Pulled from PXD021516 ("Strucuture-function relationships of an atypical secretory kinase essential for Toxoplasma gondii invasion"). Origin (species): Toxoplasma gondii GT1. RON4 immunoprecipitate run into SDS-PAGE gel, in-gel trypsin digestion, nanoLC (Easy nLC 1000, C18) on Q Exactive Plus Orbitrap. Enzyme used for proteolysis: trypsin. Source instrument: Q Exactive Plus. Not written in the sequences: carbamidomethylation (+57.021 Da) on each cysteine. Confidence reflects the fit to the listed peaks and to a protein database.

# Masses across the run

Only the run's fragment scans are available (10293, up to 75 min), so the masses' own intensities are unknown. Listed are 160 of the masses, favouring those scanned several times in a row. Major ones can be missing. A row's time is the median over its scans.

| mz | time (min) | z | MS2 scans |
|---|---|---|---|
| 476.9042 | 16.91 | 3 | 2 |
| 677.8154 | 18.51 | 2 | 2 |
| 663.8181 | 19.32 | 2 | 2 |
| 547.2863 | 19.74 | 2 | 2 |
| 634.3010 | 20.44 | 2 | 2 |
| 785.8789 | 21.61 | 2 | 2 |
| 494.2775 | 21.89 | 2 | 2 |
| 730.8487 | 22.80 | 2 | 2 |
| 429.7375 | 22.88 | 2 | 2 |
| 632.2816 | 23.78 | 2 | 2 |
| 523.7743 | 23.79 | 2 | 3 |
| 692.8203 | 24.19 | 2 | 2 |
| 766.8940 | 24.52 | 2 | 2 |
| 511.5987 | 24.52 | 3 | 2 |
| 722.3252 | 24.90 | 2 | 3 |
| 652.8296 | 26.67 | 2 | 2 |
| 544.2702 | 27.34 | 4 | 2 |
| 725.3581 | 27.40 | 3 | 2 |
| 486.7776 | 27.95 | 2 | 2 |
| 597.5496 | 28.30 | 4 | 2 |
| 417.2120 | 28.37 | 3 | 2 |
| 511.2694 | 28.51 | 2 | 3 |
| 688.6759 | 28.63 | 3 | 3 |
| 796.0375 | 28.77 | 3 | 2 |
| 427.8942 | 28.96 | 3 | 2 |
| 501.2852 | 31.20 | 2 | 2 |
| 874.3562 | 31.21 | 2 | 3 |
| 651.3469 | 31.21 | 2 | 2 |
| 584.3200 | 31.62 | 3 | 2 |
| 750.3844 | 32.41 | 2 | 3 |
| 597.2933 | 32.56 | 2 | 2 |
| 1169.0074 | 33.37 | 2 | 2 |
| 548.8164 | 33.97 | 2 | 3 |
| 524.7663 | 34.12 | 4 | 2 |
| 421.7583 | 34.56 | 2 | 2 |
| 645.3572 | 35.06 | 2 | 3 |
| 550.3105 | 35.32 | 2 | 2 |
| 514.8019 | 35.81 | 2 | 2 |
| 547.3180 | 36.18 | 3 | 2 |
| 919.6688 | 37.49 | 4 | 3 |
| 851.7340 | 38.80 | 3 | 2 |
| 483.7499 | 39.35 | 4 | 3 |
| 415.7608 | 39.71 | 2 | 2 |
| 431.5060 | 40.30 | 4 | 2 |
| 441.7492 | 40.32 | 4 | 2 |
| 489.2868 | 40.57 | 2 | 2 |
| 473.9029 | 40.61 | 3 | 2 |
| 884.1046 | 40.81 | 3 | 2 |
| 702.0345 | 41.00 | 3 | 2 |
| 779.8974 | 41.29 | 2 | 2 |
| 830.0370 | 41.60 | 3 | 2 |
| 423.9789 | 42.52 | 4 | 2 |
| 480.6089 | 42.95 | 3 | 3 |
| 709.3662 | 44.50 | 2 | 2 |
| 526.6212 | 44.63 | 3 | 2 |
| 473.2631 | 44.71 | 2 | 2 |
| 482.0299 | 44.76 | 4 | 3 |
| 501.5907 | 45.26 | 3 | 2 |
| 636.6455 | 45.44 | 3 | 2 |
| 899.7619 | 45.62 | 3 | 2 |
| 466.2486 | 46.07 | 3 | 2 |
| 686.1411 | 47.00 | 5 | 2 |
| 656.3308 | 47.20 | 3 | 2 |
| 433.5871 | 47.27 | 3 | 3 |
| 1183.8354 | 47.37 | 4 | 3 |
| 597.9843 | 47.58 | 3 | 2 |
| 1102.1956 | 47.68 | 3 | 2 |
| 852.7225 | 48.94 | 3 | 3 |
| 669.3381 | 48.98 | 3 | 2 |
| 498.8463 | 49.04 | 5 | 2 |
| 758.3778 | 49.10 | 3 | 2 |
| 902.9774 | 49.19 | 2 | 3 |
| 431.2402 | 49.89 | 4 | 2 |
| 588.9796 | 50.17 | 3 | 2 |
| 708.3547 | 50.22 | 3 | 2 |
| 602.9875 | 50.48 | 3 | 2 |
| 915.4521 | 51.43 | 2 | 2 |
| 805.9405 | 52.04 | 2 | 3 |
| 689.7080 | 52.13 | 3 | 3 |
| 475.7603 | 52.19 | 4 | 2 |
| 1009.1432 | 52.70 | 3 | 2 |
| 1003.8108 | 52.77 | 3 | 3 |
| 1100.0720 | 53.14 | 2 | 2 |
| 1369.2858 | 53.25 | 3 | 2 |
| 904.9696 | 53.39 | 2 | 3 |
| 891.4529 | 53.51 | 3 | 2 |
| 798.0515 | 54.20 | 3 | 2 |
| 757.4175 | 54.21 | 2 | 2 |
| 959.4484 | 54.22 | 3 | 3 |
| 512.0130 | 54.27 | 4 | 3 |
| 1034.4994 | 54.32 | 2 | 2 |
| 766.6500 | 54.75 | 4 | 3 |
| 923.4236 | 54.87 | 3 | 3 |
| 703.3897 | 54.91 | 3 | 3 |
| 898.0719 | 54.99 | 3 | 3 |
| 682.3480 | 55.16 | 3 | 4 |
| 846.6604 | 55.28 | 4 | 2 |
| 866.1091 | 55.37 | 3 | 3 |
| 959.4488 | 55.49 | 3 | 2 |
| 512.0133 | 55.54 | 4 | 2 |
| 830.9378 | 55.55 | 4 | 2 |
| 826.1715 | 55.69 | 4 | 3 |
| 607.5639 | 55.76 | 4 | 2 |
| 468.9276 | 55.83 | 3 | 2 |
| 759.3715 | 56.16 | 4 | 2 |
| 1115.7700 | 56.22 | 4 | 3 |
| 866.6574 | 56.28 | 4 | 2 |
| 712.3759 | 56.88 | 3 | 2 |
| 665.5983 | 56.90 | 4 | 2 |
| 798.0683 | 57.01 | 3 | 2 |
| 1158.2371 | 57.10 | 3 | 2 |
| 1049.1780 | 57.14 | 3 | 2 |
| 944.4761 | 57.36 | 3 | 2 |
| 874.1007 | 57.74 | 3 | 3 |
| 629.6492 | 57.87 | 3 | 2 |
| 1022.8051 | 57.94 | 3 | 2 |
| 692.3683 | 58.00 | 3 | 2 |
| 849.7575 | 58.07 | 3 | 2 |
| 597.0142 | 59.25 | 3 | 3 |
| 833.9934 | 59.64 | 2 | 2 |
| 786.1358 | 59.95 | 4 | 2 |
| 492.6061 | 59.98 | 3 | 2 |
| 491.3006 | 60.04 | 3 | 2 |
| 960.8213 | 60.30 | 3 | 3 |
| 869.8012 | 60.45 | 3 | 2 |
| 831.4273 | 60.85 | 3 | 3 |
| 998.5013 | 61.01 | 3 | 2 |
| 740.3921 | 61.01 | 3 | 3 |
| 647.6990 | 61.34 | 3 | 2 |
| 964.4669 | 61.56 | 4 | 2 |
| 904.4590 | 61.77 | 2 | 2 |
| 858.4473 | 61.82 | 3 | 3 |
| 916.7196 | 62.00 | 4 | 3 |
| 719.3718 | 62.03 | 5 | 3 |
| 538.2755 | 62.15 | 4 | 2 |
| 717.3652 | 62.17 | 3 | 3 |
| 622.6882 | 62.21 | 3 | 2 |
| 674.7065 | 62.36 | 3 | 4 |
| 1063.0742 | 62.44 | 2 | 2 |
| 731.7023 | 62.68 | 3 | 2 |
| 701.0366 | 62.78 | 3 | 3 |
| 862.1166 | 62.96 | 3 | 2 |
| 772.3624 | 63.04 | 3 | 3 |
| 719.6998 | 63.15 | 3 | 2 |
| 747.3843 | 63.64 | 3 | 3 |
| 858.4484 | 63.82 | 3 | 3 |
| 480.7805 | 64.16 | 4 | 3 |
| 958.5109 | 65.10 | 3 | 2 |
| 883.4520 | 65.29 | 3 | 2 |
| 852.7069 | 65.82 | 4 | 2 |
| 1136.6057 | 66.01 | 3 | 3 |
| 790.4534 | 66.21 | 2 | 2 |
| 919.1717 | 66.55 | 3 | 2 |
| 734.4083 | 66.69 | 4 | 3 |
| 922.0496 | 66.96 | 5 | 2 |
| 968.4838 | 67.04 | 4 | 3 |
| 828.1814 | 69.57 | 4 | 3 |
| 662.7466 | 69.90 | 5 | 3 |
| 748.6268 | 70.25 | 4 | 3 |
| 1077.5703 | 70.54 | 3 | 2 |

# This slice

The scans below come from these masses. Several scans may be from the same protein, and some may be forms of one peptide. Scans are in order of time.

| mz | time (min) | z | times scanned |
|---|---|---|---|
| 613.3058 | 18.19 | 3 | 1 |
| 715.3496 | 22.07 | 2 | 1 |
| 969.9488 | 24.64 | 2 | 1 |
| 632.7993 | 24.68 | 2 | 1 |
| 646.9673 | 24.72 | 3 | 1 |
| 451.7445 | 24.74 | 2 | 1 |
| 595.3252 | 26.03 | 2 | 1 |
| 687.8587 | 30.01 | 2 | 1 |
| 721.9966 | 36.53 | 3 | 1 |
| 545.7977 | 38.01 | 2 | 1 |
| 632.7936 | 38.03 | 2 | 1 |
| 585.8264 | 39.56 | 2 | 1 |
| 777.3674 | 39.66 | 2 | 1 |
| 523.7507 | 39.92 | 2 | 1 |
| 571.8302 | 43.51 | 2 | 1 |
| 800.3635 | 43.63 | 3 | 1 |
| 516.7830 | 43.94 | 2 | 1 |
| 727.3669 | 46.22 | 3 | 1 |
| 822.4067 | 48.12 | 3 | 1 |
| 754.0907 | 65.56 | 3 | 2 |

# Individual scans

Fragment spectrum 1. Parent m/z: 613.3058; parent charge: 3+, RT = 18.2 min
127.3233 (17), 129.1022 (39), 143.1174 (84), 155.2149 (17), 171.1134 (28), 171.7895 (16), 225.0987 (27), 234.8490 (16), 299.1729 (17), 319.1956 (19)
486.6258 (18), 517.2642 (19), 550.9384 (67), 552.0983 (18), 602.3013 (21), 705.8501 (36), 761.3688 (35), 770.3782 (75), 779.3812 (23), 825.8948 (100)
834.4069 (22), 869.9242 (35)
ID: VAQETTETAKETTETAK, probability 90%
From: Cell division protein CDC48AP (TGGT1_321640, S7UJ74)
Assignments: 319.1956 y3, 779.3812 y7, 705.8501 y13²⁺, 770.3782 y14²⁺, 834.4069 y15²⁺, 869.9242 y16²⁺, 171.1134 b2, 299.1729 b3, 129.1022 y1-H2O, 761.3688 y7-H2O, 825.8948 y15-NH3²⁺, 143.1174 a2

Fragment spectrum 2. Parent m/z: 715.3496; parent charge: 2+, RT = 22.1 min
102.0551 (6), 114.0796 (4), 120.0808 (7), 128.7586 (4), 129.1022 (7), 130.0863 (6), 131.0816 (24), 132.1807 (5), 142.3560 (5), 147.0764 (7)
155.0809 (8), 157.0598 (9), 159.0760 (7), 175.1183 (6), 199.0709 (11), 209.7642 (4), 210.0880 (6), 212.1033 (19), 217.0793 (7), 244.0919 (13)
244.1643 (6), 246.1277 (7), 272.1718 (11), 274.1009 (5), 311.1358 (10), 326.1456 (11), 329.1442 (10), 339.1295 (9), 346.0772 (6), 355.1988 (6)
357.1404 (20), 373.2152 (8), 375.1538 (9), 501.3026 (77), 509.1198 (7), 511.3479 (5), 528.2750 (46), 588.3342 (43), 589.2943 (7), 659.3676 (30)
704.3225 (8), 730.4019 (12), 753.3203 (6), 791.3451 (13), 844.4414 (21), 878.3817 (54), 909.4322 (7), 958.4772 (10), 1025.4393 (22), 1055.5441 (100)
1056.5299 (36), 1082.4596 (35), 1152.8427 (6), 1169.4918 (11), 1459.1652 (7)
ID: ESGTPNNAASPGSLK, probability 99%
From: Putative phosphatidylserine synthase (TGGT1_273540, S7WJT7)
Assignments: 501.3026 y5, 588.3342 y6, 659.3676 y7, 730.4019 y8, 844.4414 y9, 958.4772 y10, 1055.5441 y11, 528.2750 y11²⁺, 217.0793 b2, 274.1009 b3, 375.1538 b4, 129.1022 y1-H2O, 130.0863 y1-NH3, 199.0709 b2-H2O, 357.1404 b4-H2O, 753.3203 b8-H2O, 102.0551 a1, 131.0816 internal-GT-CO, 155.0809 internal-PG, 159.0760 internal-GT, 212.1033 internal-PN, 326.1456 internal-PNN, 329.1442 internal-SPGS

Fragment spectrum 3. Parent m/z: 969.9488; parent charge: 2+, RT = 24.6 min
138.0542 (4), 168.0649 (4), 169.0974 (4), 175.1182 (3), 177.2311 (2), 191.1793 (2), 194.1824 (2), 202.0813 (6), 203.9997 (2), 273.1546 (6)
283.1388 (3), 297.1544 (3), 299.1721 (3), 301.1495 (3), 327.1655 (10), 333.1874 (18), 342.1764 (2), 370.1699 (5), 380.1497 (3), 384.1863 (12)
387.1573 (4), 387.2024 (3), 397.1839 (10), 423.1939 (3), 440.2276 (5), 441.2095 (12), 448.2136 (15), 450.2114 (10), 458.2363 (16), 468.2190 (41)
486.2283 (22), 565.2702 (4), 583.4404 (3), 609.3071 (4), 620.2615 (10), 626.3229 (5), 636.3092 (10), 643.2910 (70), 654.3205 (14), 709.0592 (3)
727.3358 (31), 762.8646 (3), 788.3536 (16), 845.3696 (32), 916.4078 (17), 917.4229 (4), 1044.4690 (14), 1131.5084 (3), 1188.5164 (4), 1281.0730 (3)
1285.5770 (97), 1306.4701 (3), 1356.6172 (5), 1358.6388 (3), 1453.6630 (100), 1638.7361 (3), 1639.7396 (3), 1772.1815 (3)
ID: SGGVGGAPAPGSGAAGPAGDDASR, probability 99%
From: Chromatin target of PRMT1 protein C-terminal domain-containing protein (TGGT1_297430, S7UK03)
Assignments: 175.1182 y1, 333.1874 y3, 448.2136 y4, 620.2615 y6, 788.3536 y8, 845.3696 y9, 916.4078 y10, 1044.4690 y12, 1131.5084 y13, 1188.5164 y14, 1285.5770 y15, 643.2910 y15²⁺, 1356.6172 y16, 1453.6630 y17, 727.3358 y17²⁺, 1638.7361 y20, 202.0813 b3, 301.1495 b4, 486.2283 b7, 654.3205 b9, 917.4229 y23-H2O²⁺, 283.1388 b4-H2O, 397.1839 b6-H2O, 468.2190 b7-H2O, 565.2702 b8-H2O, 636.3092 b9-H2O, 1358.6388 b19-H2O, 273.1546 a4, 458.2363 a7, 626.3229 a9, 169.0974 internal-AP, 297.1544 internal-GAPA, 370.1699 internal-PGSGA, 441.2095 internal-PGSGAA, 1639.7396 y20 iso1

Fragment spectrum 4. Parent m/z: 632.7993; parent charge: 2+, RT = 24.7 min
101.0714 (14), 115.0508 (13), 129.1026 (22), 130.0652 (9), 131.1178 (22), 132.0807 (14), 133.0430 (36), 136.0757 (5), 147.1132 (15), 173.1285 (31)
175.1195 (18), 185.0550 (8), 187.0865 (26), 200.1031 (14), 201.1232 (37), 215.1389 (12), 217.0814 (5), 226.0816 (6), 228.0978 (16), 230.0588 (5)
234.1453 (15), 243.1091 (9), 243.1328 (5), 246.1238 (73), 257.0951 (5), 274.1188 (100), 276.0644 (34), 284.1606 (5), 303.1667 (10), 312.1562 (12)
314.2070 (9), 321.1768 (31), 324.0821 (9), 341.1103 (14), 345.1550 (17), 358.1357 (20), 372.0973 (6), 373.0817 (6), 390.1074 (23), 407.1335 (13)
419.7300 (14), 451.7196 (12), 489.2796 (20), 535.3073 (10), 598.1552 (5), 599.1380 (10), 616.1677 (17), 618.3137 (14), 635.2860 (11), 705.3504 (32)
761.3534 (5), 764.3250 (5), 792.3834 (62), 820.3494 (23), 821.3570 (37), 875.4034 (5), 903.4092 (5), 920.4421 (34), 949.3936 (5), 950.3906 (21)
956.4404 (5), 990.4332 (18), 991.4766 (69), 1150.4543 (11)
ID: SWAQSSEGSAVR, probability 99%
From: Sedoheptulose-1,7-bisphosphatase (TGGT1_235700, A0A125YJ67)
Assignments: 175.1195 y1, 489.2796 y5, 618.3137 y6, 705.3504 y7, 792.3834 y8, 920.4421 y9, 991.4766 y10, 274.1188 b2, 345.1550 b3, 903.4092 y9-NH3, 451.7196 y9-H2O²⁺, 246.1238 a2, 101.0714 immonium Q

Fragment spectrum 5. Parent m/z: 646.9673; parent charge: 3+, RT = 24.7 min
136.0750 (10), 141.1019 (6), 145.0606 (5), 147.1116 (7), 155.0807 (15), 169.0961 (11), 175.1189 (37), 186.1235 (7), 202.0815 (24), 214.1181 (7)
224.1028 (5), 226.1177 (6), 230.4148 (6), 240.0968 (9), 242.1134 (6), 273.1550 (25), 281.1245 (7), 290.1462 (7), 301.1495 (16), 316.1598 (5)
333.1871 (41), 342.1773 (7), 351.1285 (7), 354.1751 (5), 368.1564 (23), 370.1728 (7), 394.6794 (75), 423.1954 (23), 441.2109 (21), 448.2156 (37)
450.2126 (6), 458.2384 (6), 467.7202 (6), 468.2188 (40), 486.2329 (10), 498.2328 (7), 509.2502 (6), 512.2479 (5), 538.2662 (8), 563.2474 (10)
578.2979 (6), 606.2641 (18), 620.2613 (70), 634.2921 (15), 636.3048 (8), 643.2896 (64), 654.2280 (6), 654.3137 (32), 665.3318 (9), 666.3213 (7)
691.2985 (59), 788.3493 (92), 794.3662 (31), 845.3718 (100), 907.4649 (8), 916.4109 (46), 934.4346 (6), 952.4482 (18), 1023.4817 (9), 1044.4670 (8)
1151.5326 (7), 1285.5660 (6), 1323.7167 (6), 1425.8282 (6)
Same neutral mass as scan 3, at another charge and at about the same time. Shared peaks include scan 3's y4, y6, y8, y9, y10, y12, y15 and y15²⁺.
ID: SGGVGGAPAPGSGAAGPAGDDASR, probability 99%
From: Chromatin target of PRMT1 protein C-terminal domain-containing protein (TGGT1_297430, S7UK03)
Assignments: 175.1189 y1, 333.1871 y3, 448.2156 y4, 563.2474 y5, 620.2613 y6, 691.2985 y7, 788.3493 y8, 394.6794 y8²⁺, 845.3718 y9, 423.1954 y9²⁺, 916.4109 y10, 1044.4670 y12, 1285.5660 y15, 643.2896 y15²⁺, 145.0606 b2, 202.0815 b3, 301.1495 b4, 486.2329 b7, 654.3137 b9, 952.4482 b13, 1023.4817 b14, 1151.5326 b16, 316.1598 y3-NH3, 634.2921 y15-H2O²⁺, 468.2188 b7-H2O, 636.3048 b9-H2O, 934.4346 b13-H2O, 273.1550 a4, 141.1019 internal-AP-CO, 155.0807 internal-PG, 169.0961 internal-AP, 214.1181 internal-GGV, 224.1028 internal-PGS-H2O, 226.1177 internal-GAP, 242.1134 internal-PGS, 370.1728 internal-PGSGA, 441.2109 internal-PGSGAA

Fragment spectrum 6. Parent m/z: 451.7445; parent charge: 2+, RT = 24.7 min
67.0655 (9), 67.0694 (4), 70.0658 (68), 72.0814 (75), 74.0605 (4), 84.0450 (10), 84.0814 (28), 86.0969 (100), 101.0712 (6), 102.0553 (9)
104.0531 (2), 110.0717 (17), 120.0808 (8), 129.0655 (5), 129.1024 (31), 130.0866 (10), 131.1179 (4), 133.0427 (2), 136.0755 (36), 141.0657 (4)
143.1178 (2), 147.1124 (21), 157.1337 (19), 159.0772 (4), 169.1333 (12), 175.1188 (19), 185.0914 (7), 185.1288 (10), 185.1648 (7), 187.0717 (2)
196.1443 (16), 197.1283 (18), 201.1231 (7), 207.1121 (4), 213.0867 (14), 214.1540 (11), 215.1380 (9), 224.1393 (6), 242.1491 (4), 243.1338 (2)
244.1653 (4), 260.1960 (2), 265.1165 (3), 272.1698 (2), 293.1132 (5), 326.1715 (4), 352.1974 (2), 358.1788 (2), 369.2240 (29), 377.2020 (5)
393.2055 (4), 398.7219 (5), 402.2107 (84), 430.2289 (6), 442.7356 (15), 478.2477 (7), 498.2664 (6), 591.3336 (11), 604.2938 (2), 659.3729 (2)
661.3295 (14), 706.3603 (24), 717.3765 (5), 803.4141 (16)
ID: VPDLTTEK, probability 99%
From: Microneme protein 21 (TGRH88_042550, A0A7J6K0L7)
Assignments: 147.1124 y1, 377.2020 y3, 478.2477 y4, 591.3336 y5, 706.3603 y6, 803.4141 y7, 402.2107 y7²⁺, 197.1283 b2, 129.1024 y1-H2O, 130.0866 y1-NH3, 393.2055 y7-H2O²⁺, 169.1333 a2, 442.7356 p-H2O²⁺, 185.0914 internal-PD-CO, 213.0867 internal-PD, 215.1380 internal-LT, 326.1715 internal-PDL, 70.0658 immonium P, 72.0814 immonium V, 74.0605 immonium T, 84.0450 immonium E-H2O, 84.0814 immonium K-NH3, 86.0969 immonium L/I, 102.0553 immonium E

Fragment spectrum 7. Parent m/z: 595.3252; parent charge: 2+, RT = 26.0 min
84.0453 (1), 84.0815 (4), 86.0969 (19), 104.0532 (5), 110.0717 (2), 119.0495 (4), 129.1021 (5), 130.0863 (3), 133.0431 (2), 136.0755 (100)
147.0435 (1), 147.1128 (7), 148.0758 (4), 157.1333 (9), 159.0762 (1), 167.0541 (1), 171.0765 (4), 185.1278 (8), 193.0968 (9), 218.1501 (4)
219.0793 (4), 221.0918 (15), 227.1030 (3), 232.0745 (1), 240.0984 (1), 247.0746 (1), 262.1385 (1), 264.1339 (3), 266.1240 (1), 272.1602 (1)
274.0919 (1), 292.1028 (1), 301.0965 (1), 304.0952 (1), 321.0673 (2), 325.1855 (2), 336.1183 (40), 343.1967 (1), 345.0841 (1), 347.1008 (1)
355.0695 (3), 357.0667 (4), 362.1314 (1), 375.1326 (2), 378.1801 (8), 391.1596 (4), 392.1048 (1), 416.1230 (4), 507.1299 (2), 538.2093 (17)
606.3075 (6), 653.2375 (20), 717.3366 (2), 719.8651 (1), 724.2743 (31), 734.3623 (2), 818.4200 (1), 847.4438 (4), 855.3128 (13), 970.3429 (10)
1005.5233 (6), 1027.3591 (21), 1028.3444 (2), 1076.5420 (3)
ID: IASALQGTSVDK, probability 99%
From: Sedoheptulose-1,7-bisphosphatase (TGGT1_235700, A0A125YJ67)
Assignments: 147.1128 y1, 262.1385 y2, 606.3075 y6, 734.3623 y7, 847.4438 y8, 1005.5233 y10, 1076.5420 y11, 185.1278 b2, 272.1602 b3, 343.1967 b4, 129.1021 y1-H2O, 130.0863 y1-NH3, 717.3366 y7-NH3, 325.1855 b4-H2O, 157.1333 a2, 84.0453 immonium Q-NH3, 84.0815 immonium K-NH3, 86.0969 immonium L/I

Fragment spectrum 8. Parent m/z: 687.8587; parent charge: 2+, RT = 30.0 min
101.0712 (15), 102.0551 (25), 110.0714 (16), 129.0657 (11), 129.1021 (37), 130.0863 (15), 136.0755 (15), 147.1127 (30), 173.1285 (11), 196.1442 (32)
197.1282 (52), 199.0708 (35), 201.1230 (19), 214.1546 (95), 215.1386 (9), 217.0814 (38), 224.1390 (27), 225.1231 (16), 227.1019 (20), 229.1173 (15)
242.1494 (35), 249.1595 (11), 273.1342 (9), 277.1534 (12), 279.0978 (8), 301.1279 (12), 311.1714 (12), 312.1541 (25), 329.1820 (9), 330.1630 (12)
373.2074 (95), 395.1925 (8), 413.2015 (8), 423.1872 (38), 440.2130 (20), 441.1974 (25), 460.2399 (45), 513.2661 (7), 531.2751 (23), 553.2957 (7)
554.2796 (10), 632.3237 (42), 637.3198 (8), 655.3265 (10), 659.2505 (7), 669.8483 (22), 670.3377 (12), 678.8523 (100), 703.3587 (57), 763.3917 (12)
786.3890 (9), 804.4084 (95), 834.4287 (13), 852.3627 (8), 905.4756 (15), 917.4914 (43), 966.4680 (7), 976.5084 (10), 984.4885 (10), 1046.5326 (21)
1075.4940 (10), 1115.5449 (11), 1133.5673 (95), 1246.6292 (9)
ID: QLSELTATASPEK, probability 99%
From: phenylalanine--tRNA ligase (TGGT1_234505, A0A125YPN5)
Assignments: 147.1127 y1, 373.2074 y3, 460.2399 y4, 531.2751 y5, 632.3237 y6, 703.3587 y7, 804.4084 y8, 917.4914 y9, 1046.5326 y10, 1133.5673 y11, 242.1494 b2, 329.1820 b3, 129.1021 y1-H2O, 130.0863 y1-NH3, 513.2661 y5-H2O, 224.1390 b2-H2O, 225.1231 b2-NH3, 311.1714 b3-H2O, 312.1541 b3-NH3, 440.2130 b4-H2O, 441.1974 b4-NH3, 553.2957 b5-H2O, 554.2796 b5-NH3, 655.3265 b6-NH3, 984.4885 b10-H2O, 101.0712 a1, 214.1546 a2, 678.8523 p-H2O²⁺, 173.1285 internal-LS-CO, 197.1282 internal-LT-H2O, 199.0708 internal-SE-H2O, 201.1230 internal-LS, 215.1386 internal-LT, 217.0814 internal-SE, 227.1019 internal-PE, 330.1630 internal-LSE, 102.0551 immonium E

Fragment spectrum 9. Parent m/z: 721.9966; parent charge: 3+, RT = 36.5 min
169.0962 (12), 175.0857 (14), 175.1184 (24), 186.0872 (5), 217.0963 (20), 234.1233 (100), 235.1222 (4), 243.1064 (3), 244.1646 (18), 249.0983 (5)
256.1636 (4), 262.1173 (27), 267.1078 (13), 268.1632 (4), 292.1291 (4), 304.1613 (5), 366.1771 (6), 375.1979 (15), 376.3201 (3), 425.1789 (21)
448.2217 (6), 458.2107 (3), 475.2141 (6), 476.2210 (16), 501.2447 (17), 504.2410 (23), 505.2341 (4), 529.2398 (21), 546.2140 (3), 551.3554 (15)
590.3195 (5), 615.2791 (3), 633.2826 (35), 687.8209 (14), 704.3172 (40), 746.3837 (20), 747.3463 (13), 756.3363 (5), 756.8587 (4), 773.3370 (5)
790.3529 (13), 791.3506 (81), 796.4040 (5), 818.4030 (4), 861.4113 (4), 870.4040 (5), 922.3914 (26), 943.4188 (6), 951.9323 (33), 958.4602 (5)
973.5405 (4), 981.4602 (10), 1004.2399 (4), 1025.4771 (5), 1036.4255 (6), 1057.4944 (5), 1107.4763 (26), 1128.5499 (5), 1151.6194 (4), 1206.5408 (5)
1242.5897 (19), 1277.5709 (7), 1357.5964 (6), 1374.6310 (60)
ID: NFYVEHPAVANMSAEEAER, probability 99%
From: RNA helicase (TGGT1_236650, A0A125YWJ5)
Assignments: 175.1184 y1, 304.1613 y2, 375.1979 y3, 504.2410 y4, 633.2826 y5, 704.3172 y6, 791.3506 y7, 922.3914 y8, 1036.4255 y9, 1107.4763 y10, 1206.5408 y11, 1277.5709 y12, 1374.6310 y13, 687.8209 y13²⁺, 756.3363 y14²⁺, 870.4040 y16²⁺, 951.9323 y17²⁺, 1025.4771 y18²⁺, 262.1173 b2, 425.1789 b3, 790.3529 b6, 1057.4944 b9, 1128.5499 b10, 1242.5897 b11, 615.2791 y5-H2O, 1357.5964 y13-NH3, 747.3463 y14-H2O²⁺, 861.4113 y16-H2O²⁺, 943.4188 y17-NH3²⁺, 773.3370 b6-NH3, 234.1233 a2, 169.0962 internal-PA, 186.0872 internal-AN, 249.0983 internal-EH-H2O, 267.1078 internal-EH, 268.1632 internal-PAV, 366.1771 internal-VEH, 529.2398 internal-YVEH

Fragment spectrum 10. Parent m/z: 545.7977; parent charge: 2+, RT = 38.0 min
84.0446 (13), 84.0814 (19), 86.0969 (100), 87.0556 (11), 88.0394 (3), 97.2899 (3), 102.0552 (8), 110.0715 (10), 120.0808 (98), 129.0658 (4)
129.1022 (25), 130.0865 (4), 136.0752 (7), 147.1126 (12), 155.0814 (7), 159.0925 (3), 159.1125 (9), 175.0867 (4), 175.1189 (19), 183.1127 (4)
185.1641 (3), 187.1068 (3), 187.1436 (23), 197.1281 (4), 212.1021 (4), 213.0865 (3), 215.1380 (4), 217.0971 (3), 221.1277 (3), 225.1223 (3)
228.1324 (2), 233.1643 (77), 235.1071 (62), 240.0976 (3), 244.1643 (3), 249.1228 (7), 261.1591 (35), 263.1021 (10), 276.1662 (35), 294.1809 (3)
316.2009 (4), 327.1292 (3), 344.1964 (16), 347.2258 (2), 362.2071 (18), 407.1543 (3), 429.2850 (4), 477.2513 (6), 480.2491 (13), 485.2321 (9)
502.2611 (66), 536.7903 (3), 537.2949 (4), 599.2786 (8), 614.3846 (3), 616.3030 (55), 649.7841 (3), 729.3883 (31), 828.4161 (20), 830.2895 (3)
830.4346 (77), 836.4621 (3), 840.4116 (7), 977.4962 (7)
ID: LFTLNPETR, probability 99%
From: Microneme protein 21 (TGRH88_042550, A0A7J6K0L7)
Assignments: 175.1189 y1, 276.1662 y2, 502.2611 y4, 616.3030 y5, 729.3883 y6, 830.4346 y7, 977.4962 y8, 261.1591 b2, 362.2071 b3, 485.2321 y4-NH3, 599.2786 y5-NH3, 480.2491 y8-H2O²⁺, 344.1964 b3-H2O, 233.1643 a2, 536.7903 p-H2O²⁺, 187.1436 internal-TL-CO, 197.1281 internal-TL-H2O, 212.1021 internal-NP, 215.1380 internal-TL, 221.1277 internal-FT-CO, 228.1324 internal-LN, 249.1228 internal-FT, 84.0446 immonium E-H2O, 86.0969 immonium L/I, 87.0556 immonium N, 102.0552 immonium E, 120.0808 immonium F, 537.2949 p-H2O²⁺ iso1

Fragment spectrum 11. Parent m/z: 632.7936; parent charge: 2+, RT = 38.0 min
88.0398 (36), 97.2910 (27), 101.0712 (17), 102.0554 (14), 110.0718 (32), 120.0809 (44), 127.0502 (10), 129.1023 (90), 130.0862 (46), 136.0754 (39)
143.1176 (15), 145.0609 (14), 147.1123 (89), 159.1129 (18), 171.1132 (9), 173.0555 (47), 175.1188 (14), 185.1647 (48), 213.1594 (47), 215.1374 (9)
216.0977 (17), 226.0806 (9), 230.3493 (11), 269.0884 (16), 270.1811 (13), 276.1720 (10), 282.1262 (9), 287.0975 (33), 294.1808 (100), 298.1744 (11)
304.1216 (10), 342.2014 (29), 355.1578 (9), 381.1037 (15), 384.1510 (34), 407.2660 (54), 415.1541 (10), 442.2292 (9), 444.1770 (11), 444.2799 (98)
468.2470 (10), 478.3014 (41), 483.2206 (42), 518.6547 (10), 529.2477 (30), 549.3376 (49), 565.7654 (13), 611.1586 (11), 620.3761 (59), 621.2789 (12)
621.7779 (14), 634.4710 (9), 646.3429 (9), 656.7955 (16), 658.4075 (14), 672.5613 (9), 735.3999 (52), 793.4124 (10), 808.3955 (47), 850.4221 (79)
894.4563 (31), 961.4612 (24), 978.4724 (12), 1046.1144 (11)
ID: DGNQDDAAALFK, probability 99%
From: phenylalanine--tRNA ligase (TGGT1_234505, A0A125YPN5)
Assignments: 147.1123 y1, 294.1808 y2, 407.2660 y3, 478.3014 y4, 549.3376 y5, 620.3761 y6, 735.3999 y7, 850.4221 y8, 978.4724 y9, 173.0555 b2, 287.0975 b3, 415.1541 b4, 129.1023 y1-H2O, 130.0862 y1-NH3, 276.1720 y2-H2O, 961.4612 y9-NH3, 269.0884 b3-H2O, 88.0398 a1, 145.0609 a2, 101.0712 immonium Q, 120.0809 immonium F

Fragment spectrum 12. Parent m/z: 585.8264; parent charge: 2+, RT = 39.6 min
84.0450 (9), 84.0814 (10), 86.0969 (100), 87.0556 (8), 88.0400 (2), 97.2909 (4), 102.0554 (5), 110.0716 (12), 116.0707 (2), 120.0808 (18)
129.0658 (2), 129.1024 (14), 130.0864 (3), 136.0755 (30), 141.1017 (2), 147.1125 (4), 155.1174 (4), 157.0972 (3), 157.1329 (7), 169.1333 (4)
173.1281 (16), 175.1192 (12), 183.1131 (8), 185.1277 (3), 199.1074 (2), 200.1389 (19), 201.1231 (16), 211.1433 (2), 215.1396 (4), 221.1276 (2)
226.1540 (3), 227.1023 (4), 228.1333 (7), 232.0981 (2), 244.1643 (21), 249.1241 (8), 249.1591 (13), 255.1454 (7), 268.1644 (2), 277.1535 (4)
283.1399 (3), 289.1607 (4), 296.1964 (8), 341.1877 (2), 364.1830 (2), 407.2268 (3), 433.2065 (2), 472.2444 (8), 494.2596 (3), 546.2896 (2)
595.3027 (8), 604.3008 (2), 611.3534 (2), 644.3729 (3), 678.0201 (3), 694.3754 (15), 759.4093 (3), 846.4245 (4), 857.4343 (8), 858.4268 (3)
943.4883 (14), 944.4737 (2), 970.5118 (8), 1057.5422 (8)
ID: ISLYVTSYPK, probability 99%
From: Microneme protein 21 (TGRH88_042550, A0A7J6K0L7)
Assignments: 147.1125 y1, 244.1643 y2, 407.2268 y3, 494.2596 y4, 595.3027 y5, 694.3754 y6, 857.4343 y7, 970.5118 y8, 1057.5422 y9, 201.1231 b2, 129.1024 y1-H2O, 130.0864 y1-NH3, 226.1540 y2-H2O, 183.1131 b2-H2O, 296.1964 b3-H2O, 173.1281 a2, 249.1591 internal-LY-CO, 277.1535 internal-LY, 364.1830 internal-SLY, 84.0814 immonium K-NH3, 86.0969 immonium L/I, 136.0755 immonium Y

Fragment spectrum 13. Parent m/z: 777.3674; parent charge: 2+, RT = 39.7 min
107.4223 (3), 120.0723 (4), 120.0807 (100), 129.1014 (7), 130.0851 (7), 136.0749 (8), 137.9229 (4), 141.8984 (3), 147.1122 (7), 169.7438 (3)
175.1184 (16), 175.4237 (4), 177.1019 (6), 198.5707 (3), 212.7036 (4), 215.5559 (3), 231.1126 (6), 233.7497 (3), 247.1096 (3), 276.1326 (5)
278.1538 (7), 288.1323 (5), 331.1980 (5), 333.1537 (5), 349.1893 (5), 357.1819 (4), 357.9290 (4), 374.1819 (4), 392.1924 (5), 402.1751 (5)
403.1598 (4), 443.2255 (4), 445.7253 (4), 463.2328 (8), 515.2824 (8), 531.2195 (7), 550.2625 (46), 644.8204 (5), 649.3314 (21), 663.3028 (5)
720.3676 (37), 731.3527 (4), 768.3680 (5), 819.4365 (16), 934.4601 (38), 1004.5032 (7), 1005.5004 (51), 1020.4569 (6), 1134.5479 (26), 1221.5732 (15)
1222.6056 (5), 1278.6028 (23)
ID: AGFGSEADVAVSNAMK, probability 99%
From: phenylalanine--tRNA ligase (TGGT1_234505, A0A125YPN5)
Assignments: 147.1122 y1, 278.1538 y2, 349.1893 y3, 463.2328 y4, 550.2625 y5, 649.3314 y6, 720.3676 y7, 819.4365 y8, 934.4601 y9, 1005.5004 y10, 1134.5479 y11, 1221.5732 y12, 1278.6028 y13, 276.1326 b3, 333.1537 b4, 129.1014 y1-H2O, 130.0851 y1-NH3, 402.1751 b5-H2O, 531.2195 b6-H2O, 120.0807 immonium F

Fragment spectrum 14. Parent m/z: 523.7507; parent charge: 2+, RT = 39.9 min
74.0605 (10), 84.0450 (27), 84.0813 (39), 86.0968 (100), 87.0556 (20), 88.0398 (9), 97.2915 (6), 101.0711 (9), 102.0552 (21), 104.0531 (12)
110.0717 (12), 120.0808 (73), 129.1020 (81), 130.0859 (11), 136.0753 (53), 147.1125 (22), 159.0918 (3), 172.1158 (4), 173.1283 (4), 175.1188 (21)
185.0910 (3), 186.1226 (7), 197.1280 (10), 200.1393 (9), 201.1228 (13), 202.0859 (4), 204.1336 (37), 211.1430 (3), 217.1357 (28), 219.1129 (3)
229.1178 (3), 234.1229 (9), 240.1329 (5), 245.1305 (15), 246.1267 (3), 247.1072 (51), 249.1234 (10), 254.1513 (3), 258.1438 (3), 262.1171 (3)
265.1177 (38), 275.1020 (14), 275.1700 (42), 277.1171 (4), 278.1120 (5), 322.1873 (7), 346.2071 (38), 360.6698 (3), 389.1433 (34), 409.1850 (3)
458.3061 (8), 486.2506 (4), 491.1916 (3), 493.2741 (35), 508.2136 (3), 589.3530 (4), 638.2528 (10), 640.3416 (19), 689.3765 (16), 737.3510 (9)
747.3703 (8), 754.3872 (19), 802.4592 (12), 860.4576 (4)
ID: EYNFFAAGK, probability 99%
From: phenylalanine--tRNA ligase (TGGT1_234505, A0A125YPN5)
Assignments: 147.1125 y1, 204.1336 y2, 275.1700 y3, 346.2071 y4, 493.2741 y5, 640.3416 y6, 754.3872 y7, 129.1020 y1-H2O, 130.0859 y1-NH3, 186.1226 y2-H2O, 258.1438 y3-NH3, 737.3510 y7-NH3, 275.1020 b2-H2O, 389.1433 b3-H2O, 102.0552 a1, 265.1177 a2, 219.1129 internal-FA, 234.1229 internal-NF-CO, 262.1171 internal-NF, 278.1120 internal-YN, 409.1850 internal-NFF, 84.0450 immonium E-H2O, 84.0813 immonium K-NH3, 87.0556 immonium N, 120.0808 immonium F, 136.0753 immonium Y

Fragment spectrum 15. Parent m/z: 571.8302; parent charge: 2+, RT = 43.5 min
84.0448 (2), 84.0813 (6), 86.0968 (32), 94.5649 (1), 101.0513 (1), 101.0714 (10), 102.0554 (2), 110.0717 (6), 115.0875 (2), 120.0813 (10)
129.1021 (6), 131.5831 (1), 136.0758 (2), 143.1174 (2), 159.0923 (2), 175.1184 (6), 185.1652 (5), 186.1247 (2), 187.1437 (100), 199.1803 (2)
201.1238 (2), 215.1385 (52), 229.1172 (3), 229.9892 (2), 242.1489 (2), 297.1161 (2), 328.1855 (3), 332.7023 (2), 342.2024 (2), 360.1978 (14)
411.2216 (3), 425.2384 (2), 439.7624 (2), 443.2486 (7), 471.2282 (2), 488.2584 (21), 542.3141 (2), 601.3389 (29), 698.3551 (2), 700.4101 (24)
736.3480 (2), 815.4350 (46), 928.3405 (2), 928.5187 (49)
ID: TLLDVIQGQR, probability 99%
From: phenylalanine--tRNA ligase (TGGT1_234505, A0A125YPN5)
Assignments: 175.1184 y1, 360.1978 y3, 488.2584 y4, 601.3389 y5, 700.4101 y6, 815.4350 y7, 928.5187 y8, 215.1385 b2, 443.2486 b4, 542.3141 b5, 471.2282 y4-NH3, 425.2384 b4-H2O, 187.1437 a2, 201.1238 internal-LD-CO, 229.1172 internal-LD, 242.1489 internal-IQ, 328.1855 internal-LDV, 342.2024 internal-LLD, 84.0448 immonium Q-NH3, 86.0968 immonium L/I, 101.0714 immonium Q

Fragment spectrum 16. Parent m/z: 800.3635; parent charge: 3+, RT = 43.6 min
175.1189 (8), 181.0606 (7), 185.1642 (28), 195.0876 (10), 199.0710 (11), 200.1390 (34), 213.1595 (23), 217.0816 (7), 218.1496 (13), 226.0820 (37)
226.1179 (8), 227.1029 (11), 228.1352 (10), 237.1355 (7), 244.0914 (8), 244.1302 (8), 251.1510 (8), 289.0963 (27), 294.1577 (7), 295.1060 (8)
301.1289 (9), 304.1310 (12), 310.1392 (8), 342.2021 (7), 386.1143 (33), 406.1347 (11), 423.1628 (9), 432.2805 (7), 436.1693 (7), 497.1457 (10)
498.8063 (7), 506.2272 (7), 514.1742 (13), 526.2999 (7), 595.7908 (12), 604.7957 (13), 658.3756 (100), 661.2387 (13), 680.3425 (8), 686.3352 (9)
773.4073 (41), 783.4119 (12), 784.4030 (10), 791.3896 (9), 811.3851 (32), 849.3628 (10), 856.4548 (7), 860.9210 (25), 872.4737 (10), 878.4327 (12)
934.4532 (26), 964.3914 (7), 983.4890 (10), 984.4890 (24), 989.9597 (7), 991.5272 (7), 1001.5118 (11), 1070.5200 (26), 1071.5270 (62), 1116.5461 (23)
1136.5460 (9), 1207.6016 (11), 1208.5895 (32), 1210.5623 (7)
ID: ENCQFVDFDKDEVDPETLAK, probability 99%
From: Cell division protein CDC48AP (TGGT1_321640, S7UJ74)
Assignments: 218.1496 y2, 432.2805 y4, 658.3756 y6, 773.4073 y7, 872.4737 y8, 1001.5118 y9, 1116.5461 y10, 680.3425 y12²⁺, 811.3851 y14²⁺, 860.9210 y15²⁺, 934.4532 y16²⁺, 244.0914 b2, 200.1390 y2-H2O, 983.4890 y9-H2O, 984.4890 y9-NH3, 989.9597 y17-NH3²⁺, 226.0820 b2-H2O, 386.1143 b3-H2O, 514.1742 b4-H2O, 661.2387 b5-H2O, 227.1029 internal-PE, 244.1302 internal-DK, 289.0963 internal-CQ, 506.2272 internal-DFDK

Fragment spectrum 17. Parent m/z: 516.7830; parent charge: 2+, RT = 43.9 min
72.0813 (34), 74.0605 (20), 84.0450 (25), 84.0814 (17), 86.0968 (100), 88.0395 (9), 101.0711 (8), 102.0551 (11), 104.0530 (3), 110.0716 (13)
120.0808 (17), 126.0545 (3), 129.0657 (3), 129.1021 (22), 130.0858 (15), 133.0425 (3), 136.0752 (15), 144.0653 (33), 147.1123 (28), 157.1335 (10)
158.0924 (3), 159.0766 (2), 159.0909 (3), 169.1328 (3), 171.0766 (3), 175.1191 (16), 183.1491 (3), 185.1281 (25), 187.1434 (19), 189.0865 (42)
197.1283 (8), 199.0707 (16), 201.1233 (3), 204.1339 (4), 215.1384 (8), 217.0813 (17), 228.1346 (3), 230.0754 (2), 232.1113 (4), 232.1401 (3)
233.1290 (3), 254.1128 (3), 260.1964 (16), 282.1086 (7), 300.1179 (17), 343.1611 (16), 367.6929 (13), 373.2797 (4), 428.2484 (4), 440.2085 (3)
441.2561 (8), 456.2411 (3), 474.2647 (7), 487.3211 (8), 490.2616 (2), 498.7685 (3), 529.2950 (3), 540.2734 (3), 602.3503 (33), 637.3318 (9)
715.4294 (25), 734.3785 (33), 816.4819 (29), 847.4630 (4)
ID: DTTLDNLLK, probability 99%
From: Microneme protein 21 (TGRH88_042550, A0A7J6K0L7)
Assignments: 147.1123 y1, 260.1964 y2, 373.2797 y3, 487.3211 y4, 602.3503 y5, 715.4294 y6, 816.4819 y7, 217.0813 b2, 129.1021 y1-H2O, 130.0858 y1-NH3, 199.0707 b2-H2O, 300.1179 b3-H2O, 88.0395 a1, 189.0865 a2, 187.1434 internal-TL-CO, 197.1283 internal-TL-H2O, 215.1384 internal-TL, 228.1346 internal-NL, 230.0754 internal-DN, 343.1611 internal-LDN, 456.2411 internal-LDNL, 74.0605 immonium T, 84.0814 immonium K-NH3, 86.0968 immonium L/I

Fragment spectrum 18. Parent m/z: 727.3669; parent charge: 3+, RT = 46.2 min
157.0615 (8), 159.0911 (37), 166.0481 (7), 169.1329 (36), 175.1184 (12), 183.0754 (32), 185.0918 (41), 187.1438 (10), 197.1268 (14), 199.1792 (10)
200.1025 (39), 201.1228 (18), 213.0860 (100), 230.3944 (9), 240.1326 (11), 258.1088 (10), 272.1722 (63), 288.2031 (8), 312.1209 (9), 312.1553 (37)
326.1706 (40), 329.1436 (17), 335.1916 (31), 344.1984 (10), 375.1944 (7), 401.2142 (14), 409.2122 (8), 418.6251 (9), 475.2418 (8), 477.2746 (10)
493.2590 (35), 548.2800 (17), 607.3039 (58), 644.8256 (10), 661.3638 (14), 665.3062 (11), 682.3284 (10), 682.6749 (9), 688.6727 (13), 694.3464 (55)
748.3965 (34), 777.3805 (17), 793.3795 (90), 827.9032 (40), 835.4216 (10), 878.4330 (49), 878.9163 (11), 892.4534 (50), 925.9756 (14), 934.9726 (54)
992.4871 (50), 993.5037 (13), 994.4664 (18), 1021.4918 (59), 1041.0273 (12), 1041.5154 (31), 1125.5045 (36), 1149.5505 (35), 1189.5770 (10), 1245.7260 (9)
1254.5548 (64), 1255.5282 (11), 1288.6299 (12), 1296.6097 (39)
ID: VPDLTTEKFQEVWNSASTK, probability 99%
From: Microneme protein 21 (TGRH88_042550, A0A7J6K0L7)
Assignments: 335.1916 y3, 493.2590 y5, 607.3039 y6, 793.3795 y7, 892.4534 y8, 1021.4918 y9, 1149.5505 y10, 1296.6097 y11, 777.3805 y13²⁺, 827.9032 y14²⁺, 878.4330 y15²⁺, 934.9726 y16²⁺, 992.4871 y17²⁺, 1041.0273 y18²⁺, 197.1268 b2, 312.1553 b3, 1288.6299 b11, 644.8256 b11²⁺, 694.3464 b12²⁺, 475.2418 y5-H2O, 925.9756 y16-H2O²⁺, 835.4216 b14-H2O²⁺, 878.9163 b15-H2O²⁺, 169.1329 a2, 185.0918 internal-PD-CO, 213.0860 internal-PD, 258.1088 internal-QE, 326.1706 internal-PDL, 159.0911 immonium W

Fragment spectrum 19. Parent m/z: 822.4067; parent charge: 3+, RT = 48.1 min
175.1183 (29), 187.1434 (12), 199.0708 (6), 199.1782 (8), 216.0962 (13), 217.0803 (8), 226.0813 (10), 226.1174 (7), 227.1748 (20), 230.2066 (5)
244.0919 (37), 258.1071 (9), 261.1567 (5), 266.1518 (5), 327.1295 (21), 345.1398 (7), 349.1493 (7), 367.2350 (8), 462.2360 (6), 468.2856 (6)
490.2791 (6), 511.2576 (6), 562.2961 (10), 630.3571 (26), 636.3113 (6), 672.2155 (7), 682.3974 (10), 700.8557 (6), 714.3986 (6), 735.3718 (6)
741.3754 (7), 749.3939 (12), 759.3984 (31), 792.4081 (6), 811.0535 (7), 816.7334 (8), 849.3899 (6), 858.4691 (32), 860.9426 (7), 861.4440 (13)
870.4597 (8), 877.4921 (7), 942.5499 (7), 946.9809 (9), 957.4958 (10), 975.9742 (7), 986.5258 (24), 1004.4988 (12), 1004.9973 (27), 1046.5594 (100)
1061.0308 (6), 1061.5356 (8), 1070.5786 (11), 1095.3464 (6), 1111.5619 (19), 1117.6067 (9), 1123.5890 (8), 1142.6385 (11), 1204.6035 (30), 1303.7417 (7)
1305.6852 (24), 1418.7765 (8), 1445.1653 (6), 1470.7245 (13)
ID: NETLDATHLAEFHQVEGLVADR, probability 99%
From: phenylalanine--tRNA ligase (TGGT1_234505, A0A125YPN5)
Assignments: 175.1183 y1, 630.3571 y6, 759.3984 y7, 858.4691 y8, 986.5258 y9, 1123.5890 y10, 562.2961 y10²⁺, 1470.7245 y13, 792.4081 y14²⁺, 860.9426 y15²⁺, 946.9809 y17²⁺, 1004.4988 y18²⁺, 1061.0308 y19²⁺, 1111.5619 y20²⁺, 741.3754 y20³⁺, 244.0919 b2, 345.1398 b3, 226.0813 b2-H2O, 327.1295 b3-H2O, 216.0962 a2, 816.7334 p-NH3³⁺, 861.4440 y15²⁺ iso1, 1004.9973 y18²⁺ iso1, 1061.5356 y19²⁺ iso1

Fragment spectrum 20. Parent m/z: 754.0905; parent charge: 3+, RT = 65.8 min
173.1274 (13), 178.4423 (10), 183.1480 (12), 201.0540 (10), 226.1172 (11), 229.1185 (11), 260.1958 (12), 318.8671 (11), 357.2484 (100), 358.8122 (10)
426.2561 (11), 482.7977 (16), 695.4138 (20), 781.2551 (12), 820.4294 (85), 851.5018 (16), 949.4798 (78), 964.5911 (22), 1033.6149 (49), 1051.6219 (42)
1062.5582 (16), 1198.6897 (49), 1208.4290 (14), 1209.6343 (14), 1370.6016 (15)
ID: SLLRPQVGLSFIEGFMQPIK, probability 90%
From: Microneme protein 21 (TGRH88_042550, A0A7J6K0L7)
Assignments: 260.1958 y2, 357.2484 y3, 820.4294 y7, 949.4798 y8, 1062.5582 y9, 1209.6343 y10, 695.4138 b6, 851.5018 b8, 426.2561 b8²⁺, 964.5911 b9, 482.7977 b9²⁺, 1051.6219 b10, 1198.6897 b11, 1033.6149 b10-H2O, 173.1274 a2, 226.1172 internal-PQ

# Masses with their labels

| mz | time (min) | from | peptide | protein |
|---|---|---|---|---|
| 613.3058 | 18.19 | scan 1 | VAQETTETAKETTETAK | Cell division protein CDC48AP (S7UJ74) |
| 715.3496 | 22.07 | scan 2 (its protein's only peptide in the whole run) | ESGTPNNAASPGSLK | Putative phosphatidylserine synthase (S7WJT7) (rests on one peptide) |
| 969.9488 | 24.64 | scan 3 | SGGVGGAPAPGSGAAGPAGDDASR | Chromatin target of PRMT1 protein C-terminal domain-containing protein (S7UK03) |
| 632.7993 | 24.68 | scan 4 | SWAQSSEGSAVR | Sedoheptulose-1,7-bisphosphatase (A0A125YJ67) |
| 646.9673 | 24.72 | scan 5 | SGGVGGAPAPGSGAAGPAGDDASR | Chromatin target of PRMT1 protein C-terminal domain-containing protein (S7UK03) |
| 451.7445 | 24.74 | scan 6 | VPDLTTEK | TGRH88_042550 |
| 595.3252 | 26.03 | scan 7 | IASALQGTSVDK | Sedoheptulose-1,7-bisphosphatase (A0A125YJ67) |
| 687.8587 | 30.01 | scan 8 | QLSELTATASPEK | phenylalanine--tRNA ligase (A0A125YPN5) |
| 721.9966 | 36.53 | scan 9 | NFYVEHPAVANMSAEEAER | RNA helicase (A0A125YWJ5) |
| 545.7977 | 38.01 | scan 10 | LFTLNPETR | TGRH88_042550 |
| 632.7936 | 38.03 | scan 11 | DGNQDDAAALFK | phenylalanine--tRNA ligase (A0A125YPN5) |
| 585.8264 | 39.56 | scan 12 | ISLYVTSYPK | TGRH88_042550 |
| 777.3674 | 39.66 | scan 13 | AGFGSEADVAVSNAMK | phenylalanine--tRNA ligase (A0A125YPN5) |
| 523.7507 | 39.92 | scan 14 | EYNFFAAGK | phenylalanine--tRNA ligase (A0A125YPN5) |
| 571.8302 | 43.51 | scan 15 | TLLDVIQGQR | phenylalanine--tRNA ligase (A0A125YPN5) |
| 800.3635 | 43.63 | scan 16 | ENCQFVDFDKDEVDPETLAK | Cell division protein CDC48AP (S7UJ74) |
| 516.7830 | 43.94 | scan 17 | DTTLDNLLK | TGRH88_042550 |
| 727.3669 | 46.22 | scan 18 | VPDLTTEKFQEVWNSASTK | TGRH88_042550 |
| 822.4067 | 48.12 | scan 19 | NETLDATHLAEFHQVEGLVADR | phenylalanine--tRNA ligase (A0A125YPN5) |
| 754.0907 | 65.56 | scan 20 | SLLRPQVGLSFIEGFMQPIK | TGRH88_042550 |

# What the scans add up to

- Scans 1 and 16: 2 peptides of Cell division protein CDC48AP (TGGT1_321640, S7UJ74). These scans cover residues 676-695 and 1011-1027 of its 1044 residues.
- Scans 4 and 7: 2 peptides of Sedoheptulose-1,7-bisphosphatase (TGGT1_235700, A0A125YJ67). These scans cover residues 37-48 and 72-83 of its 330 residues.
- Scans 6, 10, 12, 17, 18 and 20: 6 peptides of Microneme protein 21 (TGRH88_042550, A0A7J6K0L7). These scans cover residues 107-126, 241-259, 271-279, 297-306 and 336-344 of its 347 residues.
- Scans 8, 11, 13, 14, 15 and 19: 6 peptides of phenylalanine--tRNA ligase (TGGT1_234505, A0A125YPN5). These scans cover residues 111-126, 152-186, 241-249 and 397-418 of its 525 residues.